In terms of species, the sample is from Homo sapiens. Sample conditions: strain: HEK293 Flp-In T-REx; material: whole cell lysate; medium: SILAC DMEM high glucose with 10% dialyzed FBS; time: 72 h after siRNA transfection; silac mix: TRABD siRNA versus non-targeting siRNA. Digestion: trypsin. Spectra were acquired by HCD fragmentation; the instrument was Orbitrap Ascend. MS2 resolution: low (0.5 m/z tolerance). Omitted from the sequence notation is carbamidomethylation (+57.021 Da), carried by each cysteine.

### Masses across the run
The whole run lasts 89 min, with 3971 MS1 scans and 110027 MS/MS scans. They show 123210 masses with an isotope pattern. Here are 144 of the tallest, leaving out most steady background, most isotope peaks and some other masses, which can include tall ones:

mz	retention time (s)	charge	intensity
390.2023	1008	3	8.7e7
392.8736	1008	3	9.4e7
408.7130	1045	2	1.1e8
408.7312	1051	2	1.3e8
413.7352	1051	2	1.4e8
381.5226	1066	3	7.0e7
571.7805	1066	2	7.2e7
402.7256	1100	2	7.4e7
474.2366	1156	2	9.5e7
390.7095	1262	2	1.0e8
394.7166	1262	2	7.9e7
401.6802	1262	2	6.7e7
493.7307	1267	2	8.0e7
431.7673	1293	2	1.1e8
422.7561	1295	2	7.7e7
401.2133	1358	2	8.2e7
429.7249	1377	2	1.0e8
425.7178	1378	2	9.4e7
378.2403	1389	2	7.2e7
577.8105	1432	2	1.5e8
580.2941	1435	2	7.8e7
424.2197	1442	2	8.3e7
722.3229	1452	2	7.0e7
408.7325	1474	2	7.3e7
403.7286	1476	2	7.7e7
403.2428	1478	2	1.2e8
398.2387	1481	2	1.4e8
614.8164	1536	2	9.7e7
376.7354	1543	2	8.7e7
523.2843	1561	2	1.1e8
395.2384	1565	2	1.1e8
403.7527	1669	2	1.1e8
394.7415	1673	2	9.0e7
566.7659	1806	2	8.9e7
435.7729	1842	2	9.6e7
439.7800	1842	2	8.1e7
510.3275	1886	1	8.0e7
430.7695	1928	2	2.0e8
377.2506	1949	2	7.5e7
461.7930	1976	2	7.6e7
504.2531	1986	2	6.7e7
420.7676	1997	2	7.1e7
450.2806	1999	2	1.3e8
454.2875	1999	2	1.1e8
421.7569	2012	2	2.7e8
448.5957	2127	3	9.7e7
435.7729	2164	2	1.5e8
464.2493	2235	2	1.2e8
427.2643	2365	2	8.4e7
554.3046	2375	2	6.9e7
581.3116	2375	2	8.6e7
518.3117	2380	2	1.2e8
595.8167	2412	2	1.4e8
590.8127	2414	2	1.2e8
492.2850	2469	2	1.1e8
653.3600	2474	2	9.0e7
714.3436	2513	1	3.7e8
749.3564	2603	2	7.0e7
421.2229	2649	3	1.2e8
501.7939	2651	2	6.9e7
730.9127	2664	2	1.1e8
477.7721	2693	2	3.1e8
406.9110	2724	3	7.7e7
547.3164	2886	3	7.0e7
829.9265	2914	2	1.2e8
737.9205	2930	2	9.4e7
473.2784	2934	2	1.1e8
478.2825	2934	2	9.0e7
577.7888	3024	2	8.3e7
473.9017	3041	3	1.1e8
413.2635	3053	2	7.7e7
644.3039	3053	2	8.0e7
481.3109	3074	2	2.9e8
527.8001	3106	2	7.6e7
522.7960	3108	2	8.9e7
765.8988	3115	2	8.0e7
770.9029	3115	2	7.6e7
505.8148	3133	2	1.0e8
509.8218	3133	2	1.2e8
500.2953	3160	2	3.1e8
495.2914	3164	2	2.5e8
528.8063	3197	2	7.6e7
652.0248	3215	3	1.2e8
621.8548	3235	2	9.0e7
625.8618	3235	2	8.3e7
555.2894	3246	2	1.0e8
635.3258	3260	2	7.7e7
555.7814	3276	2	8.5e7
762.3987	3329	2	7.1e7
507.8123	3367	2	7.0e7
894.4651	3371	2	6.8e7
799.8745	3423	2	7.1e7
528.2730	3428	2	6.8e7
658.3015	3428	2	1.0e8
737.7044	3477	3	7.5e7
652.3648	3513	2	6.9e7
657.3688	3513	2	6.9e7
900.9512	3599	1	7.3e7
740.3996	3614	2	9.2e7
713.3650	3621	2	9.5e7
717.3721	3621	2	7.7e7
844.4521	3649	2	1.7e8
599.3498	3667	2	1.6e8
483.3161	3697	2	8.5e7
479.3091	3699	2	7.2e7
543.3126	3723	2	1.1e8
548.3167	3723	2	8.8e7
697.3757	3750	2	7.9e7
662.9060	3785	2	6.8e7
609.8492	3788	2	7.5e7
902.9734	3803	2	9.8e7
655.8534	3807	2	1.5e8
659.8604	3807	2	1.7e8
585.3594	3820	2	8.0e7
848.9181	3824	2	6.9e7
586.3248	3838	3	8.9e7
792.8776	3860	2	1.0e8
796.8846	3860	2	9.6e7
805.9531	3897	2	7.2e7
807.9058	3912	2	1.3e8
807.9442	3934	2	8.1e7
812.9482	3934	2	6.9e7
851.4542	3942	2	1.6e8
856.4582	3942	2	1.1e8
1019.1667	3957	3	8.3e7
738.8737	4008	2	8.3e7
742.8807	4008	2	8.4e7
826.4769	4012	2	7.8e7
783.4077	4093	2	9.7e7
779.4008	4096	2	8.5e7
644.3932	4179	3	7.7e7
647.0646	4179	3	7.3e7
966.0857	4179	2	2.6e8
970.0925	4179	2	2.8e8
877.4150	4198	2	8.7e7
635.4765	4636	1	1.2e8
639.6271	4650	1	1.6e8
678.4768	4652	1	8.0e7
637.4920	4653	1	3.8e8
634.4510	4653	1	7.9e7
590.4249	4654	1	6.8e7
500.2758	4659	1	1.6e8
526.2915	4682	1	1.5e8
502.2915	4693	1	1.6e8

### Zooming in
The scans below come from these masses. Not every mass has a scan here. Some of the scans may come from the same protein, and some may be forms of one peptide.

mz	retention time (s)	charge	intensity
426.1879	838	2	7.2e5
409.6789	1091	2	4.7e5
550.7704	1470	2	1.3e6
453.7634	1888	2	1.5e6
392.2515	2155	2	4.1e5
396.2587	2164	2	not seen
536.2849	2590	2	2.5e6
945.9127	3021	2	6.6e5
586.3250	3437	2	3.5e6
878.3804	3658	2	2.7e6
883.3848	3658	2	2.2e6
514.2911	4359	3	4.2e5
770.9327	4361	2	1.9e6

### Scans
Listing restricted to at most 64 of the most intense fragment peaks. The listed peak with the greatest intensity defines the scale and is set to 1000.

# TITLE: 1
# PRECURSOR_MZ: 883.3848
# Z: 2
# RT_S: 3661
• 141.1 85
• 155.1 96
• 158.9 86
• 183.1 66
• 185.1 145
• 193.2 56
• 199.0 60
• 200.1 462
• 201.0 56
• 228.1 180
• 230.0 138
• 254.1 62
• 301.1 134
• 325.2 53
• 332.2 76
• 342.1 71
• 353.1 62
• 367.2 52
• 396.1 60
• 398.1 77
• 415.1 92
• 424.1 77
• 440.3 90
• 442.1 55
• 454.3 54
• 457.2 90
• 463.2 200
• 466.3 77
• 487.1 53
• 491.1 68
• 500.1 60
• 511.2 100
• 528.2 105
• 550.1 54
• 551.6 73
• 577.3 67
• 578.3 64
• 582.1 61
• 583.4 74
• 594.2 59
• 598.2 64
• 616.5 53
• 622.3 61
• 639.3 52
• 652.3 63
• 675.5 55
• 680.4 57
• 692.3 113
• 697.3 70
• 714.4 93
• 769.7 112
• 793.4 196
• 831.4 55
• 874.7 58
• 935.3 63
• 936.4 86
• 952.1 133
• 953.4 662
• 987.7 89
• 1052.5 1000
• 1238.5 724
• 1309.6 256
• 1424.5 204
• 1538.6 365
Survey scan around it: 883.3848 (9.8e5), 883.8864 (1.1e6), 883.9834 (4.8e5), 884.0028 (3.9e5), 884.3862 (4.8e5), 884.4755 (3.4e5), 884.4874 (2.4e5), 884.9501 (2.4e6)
Identified fragments:
ion	m/z
immonium W	158.9
y1	185.1
a2	200.1
b2	228.1
b3-NH3	325.2
y2	332.2
b3	342.1
b4-NH3	440.3
b4	457.2
y3	463.2
b5-NH3	511.2
b5	528.2
y4	578.3
y5	692.3
b6-NH3	697.3
b6	714.4
y12²⁺	769.7
y6	793.4
y7-H2O	935.3
y7-NH3	936.4
y7	953.4
y8	1052.5
y9	1238.5
y10	1309.6
y11	1424.5
y12	1538.6
Proposed sequence: NINDAWVCTNDMFR[+10.0083]
Match confidence: 99%

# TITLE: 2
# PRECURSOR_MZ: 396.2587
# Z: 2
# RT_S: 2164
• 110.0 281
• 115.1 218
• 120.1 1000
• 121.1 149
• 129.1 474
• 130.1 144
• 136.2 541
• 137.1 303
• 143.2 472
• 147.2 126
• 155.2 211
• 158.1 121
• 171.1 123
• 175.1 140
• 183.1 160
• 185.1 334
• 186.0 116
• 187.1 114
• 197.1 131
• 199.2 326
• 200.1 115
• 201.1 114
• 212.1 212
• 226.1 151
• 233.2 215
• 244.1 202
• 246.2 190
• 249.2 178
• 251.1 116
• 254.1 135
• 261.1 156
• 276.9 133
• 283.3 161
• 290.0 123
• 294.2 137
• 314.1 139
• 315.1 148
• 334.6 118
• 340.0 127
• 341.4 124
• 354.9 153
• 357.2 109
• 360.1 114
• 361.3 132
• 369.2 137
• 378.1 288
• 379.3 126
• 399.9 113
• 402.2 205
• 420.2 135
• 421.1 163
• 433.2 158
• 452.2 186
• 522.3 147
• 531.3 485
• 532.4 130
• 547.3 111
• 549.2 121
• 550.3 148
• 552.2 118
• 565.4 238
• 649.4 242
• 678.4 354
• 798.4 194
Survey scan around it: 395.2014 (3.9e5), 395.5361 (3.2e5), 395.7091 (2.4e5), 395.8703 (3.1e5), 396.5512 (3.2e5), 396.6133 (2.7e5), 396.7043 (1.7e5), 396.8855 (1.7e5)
Identified fragments:
ion	m/z
y1	155.2
a2	199.2
y2	226.1
y4	452.2
y5	565.4
y6	678.4
Proposed sequence: LILPEAK[+8.0142]
Match confidence: 90%

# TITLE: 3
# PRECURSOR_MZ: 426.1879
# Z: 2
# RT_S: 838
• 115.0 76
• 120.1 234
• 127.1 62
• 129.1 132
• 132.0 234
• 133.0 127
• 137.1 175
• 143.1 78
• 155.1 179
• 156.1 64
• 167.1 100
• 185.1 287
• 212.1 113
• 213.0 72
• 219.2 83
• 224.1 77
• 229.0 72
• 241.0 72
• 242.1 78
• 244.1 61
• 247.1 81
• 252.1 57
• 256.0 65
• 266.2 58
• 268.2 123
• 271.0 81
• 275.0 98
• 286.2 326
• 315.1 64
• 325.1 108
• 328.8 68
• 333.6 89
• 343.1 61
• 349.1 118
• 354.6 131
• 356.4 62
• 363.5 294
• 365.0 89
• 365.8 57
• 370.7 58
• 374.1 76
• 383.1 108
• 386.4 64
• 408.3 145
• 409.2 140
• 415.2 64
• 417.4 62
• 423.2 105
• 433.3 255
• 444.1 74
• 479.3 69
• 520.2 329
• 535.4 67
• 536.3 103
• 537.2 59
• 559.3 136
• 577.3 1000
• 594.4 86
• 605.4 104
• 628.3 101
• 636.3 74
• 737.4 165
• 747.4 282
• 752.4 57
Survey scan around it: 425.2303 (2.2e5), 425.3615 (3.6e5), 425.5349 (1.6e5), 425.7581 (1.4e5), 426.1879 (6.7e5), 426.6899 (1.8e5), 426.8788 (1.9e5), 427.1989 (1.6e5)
Identified fragments:
ion	m/z
immonium F	120.1
y1-H2O	167.1
y1	185.1
a2	247.1
y2-H2O	268.2
b2	275.0
y2	286.2
b3-NH3	315.1
y3-H2O	415.2
y3	433.3
y4	520.2
y5-H2O	559.3
y5	577.3
y6	737.4
Proposed sequence: NCGSFTR[+10.0083]
Match confidence: 99%

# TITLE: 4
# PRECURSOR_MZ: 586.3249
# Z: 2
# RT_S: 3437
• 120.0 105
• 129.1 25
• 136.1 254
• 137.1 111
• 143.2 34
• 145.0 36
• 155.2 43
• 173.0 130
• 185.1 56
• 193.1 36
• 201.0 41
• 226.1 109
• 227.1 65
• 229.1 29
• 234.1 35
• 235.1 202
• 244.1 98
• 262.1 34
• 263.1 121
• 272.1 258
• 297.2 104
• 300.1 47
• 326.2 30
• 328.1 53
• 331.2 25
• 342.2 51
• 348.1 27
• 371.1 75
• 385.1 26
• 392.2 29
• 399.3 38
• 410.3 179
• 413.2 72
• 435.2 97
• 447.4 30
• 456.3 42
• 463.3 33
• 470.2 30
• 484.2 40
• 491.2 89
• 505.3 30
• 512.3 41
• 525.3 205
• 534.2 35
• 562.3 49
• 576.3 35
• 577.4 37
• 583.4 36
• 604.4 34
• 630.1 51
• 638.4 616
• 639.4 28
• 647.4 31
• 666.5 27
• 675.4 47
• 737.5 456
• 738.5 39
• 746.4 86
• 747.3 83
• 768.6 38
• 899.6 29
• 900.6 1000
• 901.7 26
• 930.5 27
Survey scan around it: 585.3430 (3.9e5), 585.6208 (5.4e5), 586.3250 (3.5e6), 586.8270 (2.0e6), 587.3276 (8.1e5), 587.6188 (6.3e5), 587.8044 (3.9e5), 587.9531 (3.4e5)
Identified fragments:
ion	m/z
immonium Y	136.1
a2	145.0
y1	155.2
b2	173.0
y2	226.1
a3	244.1
y5²⁺	263.1
b3	272.1
y3	297.2
y4	410.3
b4	435.2
y5	525.3
b5	534.2
y6	638.4
y6 M+1	639.4
b6	647.4
y7	737.5
y7 M+1	738.5
y8	900.6
y8 M+1	901.7
Proposed sequence: DGVYVLDLAAK[+8.0142]
Match confidence: 99%

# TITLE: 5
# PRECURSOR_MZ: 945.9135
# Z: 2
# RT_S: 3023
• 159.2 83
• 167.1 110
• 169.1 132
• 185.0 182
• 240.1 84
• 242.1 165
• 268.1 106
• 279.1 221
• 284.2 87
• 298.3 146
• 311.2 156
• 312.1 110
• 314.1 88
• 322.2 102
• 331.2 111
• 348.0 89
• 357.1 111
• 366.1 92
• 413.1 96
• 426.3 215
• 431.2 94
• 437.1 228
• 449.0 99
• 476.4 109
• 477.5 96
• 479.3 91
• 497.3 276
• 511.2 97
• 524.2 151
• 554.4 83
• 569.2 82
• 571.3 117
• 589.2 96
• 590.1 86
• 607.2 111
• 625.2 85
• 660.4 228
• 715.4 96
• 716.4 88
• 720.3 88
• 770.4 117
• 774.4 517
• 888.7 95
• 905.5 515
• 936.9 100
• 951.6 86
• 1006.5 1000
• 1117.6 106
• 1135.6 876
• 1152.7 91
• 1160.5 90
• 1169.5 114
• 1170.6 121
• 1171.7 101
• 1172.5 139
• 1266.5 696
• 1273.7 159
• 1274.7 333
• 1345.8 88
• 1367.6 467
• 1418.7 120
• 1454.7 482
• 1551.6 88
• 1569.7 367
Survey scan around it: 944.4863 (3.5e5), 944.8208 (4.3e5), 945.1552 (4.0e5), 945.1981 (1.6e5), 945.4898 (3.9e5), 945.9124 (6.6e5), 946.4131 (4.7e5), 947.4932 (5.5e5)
Identified fragments:
ion	m/z
b2	159.2
y1-H2O	167.1
y1	185.0
y2	298.3
b3	322.2
y3	426.3
b4	437.1
y4-H2O	479.3
y4	497.3
b5	524.2
b6-H2O	607.2
b6	625.2
y5	660.4
y6	774.4
y7	905.5
prec-H2O²⁺	936.9
y8	1006.5
y9-H2O	1117.6
y9	1135.6
y10	1266.5
y11	1367.6
y12	1454.7
y13	1569.7
Proposed sequence: SAYDSTMETMNYAQIR[+10.0083]
Match confidence: 99%

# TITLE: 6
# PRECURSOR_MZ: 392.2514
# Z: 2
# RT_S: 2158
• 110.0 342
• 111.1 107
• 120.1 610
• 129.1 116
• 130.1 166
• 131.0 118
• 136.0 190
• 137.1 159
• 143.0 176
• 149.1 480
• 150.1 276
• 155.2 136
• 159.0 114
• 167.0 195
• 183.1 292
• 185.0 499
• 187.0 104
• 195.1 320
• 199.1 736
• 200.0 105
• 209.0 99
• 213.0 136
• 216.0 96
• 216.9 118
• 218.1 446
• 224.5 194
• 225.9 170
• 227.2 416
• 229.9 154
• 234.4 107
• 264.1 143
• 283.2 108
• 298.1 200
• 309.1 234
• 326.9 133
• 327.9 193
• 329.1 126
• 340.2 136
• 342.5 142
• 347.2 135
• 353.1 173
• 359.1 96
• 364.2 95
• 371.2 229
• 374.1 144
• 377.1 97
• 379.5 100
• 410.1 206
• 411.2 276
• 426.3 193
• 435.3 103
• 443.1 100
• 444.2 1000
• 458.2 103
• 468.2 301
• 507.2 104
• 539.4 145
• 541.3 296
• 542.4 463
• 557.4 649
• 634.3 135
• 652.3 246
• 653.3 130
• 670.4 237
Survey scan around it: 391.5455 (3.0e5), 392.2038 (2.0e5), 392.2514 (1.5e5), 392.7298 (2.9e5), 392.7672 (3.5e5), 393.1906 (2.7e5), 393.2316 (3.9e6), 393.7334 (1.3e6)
Against scan 2, the neutral mass is about 8.01 Da lighter. Shifted by that mass: that scan's y2 to 218.1, y4 to 444.2, y5 to 557.4, y6 to 670.4.
Identified fragments:
ion	m/z
y1-H2O	129.1
y1-NH3	130.1
a2	199.1
y2	218.1
b2	227.2
b3	340.2
y3	347.2
y4	444.2
y5	557.4
y6	670.4
Proposed sequence: LILPEAK
Match confidence: 98%

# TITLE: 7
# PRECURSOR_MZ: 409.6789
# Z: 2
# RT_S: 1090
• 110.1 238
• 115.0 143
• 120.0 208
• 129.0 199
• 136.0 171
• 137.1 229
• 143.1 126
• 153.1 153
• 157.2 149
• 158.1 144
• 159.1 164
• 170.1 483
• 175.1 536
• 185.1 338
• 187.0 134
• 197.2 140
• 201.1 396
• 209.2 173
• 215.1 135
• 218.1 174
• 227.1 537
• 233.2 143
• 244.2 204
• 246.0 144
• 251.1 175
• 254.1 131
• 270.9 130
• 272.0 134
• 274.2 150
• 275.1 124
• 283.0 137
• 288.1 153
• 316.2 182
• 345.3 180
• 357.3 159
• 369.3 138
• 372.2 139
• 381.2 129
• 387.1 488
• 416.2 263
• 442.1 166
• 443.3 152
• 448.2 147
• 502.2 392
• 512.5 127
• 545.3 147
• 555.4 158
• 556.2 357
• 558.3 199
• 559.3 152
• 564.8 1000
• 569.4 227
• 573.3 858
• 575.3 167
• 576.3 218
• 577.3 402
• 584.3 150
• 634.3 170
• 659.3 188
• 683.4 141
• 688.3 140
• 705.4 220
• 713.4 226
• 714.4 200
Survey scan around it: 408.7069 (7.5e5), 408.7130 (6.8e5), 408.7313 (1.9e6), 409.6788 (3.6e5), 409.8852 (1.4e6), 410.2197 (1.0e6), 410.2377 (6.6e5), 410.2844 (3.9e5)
Identified fragments:
ion	m/z
y1	185.1
a2	218.1
b2	246.0
y2	316.2
y3	387.1
y4	502.2
y5-NH3	556.2
y5	573.3
b6	634.3
Proposed sequence: NMADAMR[+10.0083]
Match confidence: 99%

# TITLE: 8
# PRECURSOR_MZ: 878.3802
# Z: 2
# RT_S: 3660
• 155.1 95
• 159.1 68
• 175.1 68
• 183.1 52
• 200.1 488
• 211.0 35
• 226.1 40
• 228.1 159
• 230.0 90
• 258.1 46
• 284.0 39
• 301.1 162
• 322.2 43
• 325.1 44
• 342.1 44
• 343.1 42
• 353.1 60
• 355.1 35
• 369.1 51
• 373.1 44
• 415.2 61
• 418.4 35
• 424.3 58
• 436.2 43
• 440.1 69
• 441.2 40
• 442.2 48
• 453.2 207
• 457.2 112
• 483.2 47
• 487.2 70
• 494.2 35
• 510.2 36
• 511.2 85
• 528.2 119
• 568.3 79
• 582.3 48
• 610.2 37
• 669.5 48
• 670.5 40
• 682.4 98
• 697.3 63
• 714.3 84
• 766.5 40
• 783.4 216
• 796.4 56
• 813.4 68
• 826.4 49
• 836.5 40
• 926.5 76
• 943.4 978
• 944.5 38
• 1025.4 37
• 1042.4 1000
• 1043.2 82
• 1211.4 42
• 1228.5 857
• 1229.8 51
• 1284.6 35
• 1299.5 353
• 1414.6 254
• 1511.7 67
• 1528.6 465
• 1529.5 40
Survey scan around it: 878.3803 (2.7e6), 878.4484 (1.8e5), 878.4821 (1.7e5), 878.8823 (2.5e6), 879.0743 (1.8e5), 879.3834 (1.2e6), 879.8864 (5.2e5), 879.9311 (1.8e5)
Compared with scan 1, the neutral mass is about 10.01 Da lighter. Recurring here: scan 1's b2, b3, b4, b5 and b6. Shifted by that mass: scan 1's y1 to 175.1, y2 to 322.2, y3 to 453.2, y4 to 568.3, y5 to 682.4.
Identified fragments:
ion	m/z
immonium W	159.1
y1	175.1
a2	200.1
b2-NH3	211.0
b2	228.1
y2	322.2
b3-NH3	325.1
b3	342.1
y3-NH3	436.2
b4-NH3	440.1
y3	453.2
b4	457.2
b5-H2O	510.2
b5-NH3	511.2
b5	528.2
y4	568.3
y5	682.4
b6-NH3	697.3
b6	714.3
y6	783.4
b7-NH3	796.4
b7	813.4
y7	943.4
y7 M+1	944.5
y8-NH3	1025.4
y8	1042.4
y8 M+1	1043.2
y9-NH3	1211.4
y9	1228.5
y10	1299.5
y11	1414.6
y12-NH3	1511.7
y12	1528.6
y12 M+1	1529.5
Proposed sequence: NINDAWVCTNDMFR
Match confidence: 99%

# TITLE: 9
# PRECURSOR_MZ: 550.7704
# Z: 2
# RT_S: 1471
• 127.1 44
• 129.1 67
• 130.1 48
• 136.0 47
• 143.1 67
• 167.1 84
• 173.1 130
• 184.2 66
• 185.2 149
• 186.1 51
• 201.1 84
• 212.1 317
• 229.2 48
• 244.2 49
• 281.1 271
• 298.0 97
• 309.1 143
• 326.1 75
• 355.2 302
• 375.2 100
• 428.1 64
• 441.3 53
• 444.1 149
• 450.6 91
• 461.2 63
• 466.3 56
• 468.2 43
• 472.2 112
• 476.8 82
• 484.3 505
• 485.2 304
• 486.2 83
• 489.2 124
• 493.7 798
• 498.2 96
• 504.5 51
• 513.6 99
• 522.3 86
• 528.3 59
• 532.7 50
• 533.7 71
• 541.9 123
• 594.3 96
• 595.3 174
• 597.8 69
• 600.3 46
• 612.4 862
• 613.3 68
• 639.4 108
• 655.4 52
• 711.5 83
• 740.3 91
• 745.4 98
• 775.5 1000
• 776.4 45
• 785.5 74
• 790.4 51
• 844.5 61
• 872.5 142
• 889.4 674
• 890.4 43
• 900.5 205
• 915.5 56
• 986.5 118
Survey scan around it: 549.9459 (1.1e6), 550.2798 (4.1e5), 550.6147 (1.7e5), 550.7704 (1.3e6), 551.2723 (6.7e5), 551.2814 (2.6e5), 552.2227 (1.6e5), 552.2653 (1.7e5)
Identified fragments:
ion	m/z
immonium Y	136.0
y1-H2O	167.1
a3	184.2
y1	185.2
b3	212.1
y2-NH3	281.1
b4-NH3	309.1
b4	326.1
y3	355.2
a5	461.2
y4-H2O	466.3
b5-NH3	472.2
y4	484.3
b5	489.2
y8²⁺	493.7
y9²⁺	522.3
prec-H2O²⁺	541.9
y5-H2O	594.3
y5-NH3	595.3
b6-NH3	600.3
y5	612.4
y5 M+1	613.3
y6	775.5
y6 M+1	776.4
b8-H2O	785.5
y7-NH3	872.5
y7	889.4
y7 M+1	890.4
y8	986.5
Proposed sequence: GGPNYQEGLR[+10.0083]
Match confidence: 99%

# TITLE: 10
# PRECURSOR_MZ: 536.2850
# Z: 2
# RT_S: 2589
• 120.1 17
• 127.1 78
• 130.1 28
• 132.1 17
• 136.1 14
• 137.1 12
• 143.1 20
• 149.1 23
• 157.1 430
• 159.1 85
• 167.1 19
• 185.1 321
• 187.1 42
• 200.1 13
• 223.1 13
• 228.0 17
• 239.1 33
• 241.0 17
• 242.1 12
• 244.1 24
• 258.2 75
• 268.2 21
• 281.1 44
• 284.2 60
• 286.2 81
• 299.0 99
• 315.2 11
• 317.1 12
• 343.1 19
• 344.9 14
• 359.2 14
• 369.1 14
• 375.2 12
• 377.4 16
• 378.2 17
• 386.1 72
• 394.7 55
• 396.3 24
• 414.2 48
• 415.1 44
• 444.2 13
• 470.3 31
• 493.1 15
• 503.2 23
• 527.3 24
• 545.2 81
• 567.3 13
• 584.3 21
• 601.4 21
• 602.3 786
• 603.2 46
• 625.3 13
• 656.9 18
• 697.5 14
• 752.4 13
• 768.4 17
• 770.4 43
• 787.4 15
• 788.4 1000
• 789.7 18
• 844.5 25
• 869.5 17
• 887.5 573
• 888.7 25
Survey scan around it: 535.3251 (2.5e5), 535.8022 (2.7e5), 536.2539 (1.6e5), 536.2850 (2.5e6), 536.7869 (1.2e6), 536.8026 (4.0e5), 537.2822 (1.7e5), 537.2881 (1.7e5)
Identified fragments:
ion	m/z
a2	157.1
immonium W	159.1
y1 or b2	185.1
y2-H2O	268.2
b3	284.2
y2	286.2
y6²⁺	394.7
y3-H2O	396.3
y3	414.2
b4	470.3
y4	545.2
y5-H2O	584.3
y5	602.3
y5 M+1	603.2
y6-H2O	770.4
y6	788.4
y7	887.5
y7 M+1	888.7
Proposed sequence: AIVWGMQTR[+10.0083]
Match confidence: 99%

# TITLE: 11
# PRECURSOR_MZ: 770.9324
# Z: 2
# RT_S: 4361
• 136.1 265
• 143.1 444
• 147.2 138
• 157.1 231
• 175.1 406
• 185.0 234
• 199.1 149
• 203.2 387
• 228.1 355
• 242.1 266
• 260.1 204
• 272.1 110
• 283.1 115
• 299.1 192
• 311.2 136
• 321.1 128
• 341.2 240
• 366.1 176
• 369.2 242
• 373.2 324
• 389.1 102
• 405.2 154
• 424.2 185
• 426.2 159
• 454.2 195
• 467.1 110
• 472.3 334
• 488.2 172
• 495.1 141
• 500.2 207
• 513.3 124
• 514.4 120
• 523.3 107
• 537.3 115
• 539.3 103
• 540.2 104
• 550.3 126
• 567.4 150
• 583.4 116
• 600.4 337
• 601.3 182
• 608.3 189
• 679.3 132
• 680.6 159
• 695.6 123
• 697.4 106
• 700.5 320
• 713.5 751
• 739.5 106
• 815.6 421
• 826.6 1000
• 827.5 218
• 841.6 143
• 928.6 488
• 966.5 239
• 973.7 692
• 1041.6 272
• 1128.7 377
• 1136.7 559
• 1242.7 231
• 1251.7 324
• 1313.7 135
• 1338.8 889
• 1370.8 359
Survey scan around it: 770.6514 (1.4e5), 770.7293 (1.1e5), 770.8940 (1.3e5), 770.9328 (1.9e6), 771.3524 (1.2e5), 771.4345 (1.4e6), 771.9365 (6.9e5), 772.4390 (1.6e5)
Identified fragments:
ion	m/z
immonium Y	136.1
y1	147.2
a2	175.1
b2-H2O	185.0
b2	203.2
y2-H2O	242.1
y2	260.1
b3-H2O	272.1
y3	373.2
b4	405.2
y4-H2O	454.2
y4	472.3
a5	540.2
b5-H2O	550.3
y5-NH3	583.4
y5	600.4
b6-H2O	697.4
y6	713.5
y7	826.6
y7 M+1	827.5
y8	973.7
y9	1136.7
y10	1251.7
y11	1338.8
Proposed sequence: TTSDYFLLQVLLK
Match confidence: 99%

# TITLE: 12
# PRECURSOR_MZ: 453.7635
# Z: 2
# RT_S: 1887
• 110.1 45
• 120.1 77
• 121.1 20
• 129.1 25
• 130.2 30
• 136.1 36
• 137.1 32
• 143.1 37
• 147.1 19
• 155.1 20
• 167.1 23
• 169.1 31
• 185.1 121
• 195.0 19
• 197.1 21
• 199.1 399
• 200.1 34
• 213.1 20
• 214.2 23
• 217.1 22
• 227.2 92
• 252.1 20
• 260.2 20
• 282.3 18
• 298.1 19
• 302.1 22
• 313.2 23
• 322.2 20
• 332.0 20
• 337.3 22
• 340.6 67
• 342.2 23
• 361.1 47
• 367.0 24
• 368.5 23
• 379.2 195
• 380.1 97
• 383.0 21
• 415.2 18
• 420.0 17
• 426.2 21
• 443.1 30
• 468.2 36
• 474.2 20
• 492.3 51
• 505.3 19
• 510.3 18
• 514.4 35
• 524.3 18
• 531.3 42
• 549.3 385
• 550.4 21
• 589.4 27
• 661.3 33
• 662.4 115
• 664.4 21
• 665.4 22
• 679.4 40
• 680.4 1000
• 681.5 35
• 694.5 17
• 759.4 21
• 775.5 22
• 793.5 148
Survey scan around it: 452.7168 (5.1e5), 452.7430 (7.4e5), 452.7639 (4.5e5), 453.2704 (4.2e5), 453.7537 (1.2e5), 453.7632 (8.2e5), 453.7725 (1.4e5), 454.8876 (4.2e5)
Identified fragments:
ion	m/z
immonium H	110.1
y1	185.1
a2	199.1
b2	227.2
y2	322.2
y3	379.2
b4	415.2
y4	492.3
y5	549.3
y5 M+1	550.4
y6-H2O	662.4
y6	680.4
y6 M+1	681.5
y7-H2O	775.5
y7	793.5
Proposed sequence: LIMGIGHR[+10.0083]
Match confidence: 99%

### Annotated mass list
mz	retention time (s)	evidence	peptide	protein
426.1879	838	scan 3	NCGSFTR[+10.0083]	ACLY
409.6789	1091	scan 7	NMADAMR[+10.0083]	ACLY
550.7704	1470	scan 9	GGPNYQEGLR[+10.0083]	ACLY
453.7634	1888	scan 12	LIMGIGHR[+10.0083]	ACLY
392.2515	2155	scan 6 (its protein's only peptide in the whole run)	LILPEAK	OBSL1 (rests on one peptide)
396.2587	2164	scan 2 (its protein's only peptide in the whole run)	LILPEAK[+8.0142]	OBSL1 (rests on one peptide)
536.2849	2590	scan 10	AIVWGMQTR[+10.0083]	ACLY
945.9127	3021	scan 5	SAYDSTMETMNYAQIR[+10.0083]	ACLY
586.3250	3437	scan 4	DGVYVLDLAAK[+8.0142]	ACLY
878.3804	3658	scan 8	NINDAWVCTNDMFR	NUTF2
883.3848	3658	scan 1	NINDAWVCTNDMFR[+10.0083]	NUTF2
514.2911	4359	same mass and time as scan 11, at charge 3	TTSDYFLLQVLLK	SAE1
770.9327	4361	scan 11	TTSDYFLLQVLLK	SAE1

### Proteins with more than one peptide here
- Scans 3, 4, 5, 7, 9, 10 and 12: 7 peptides of ATP-citrate synthase (ACLY, P53396). These scans cover residues 210-220, 380-389, 499-507, 555-561, 577-592, 969-976 and 1039-1045 of its 1101 residues.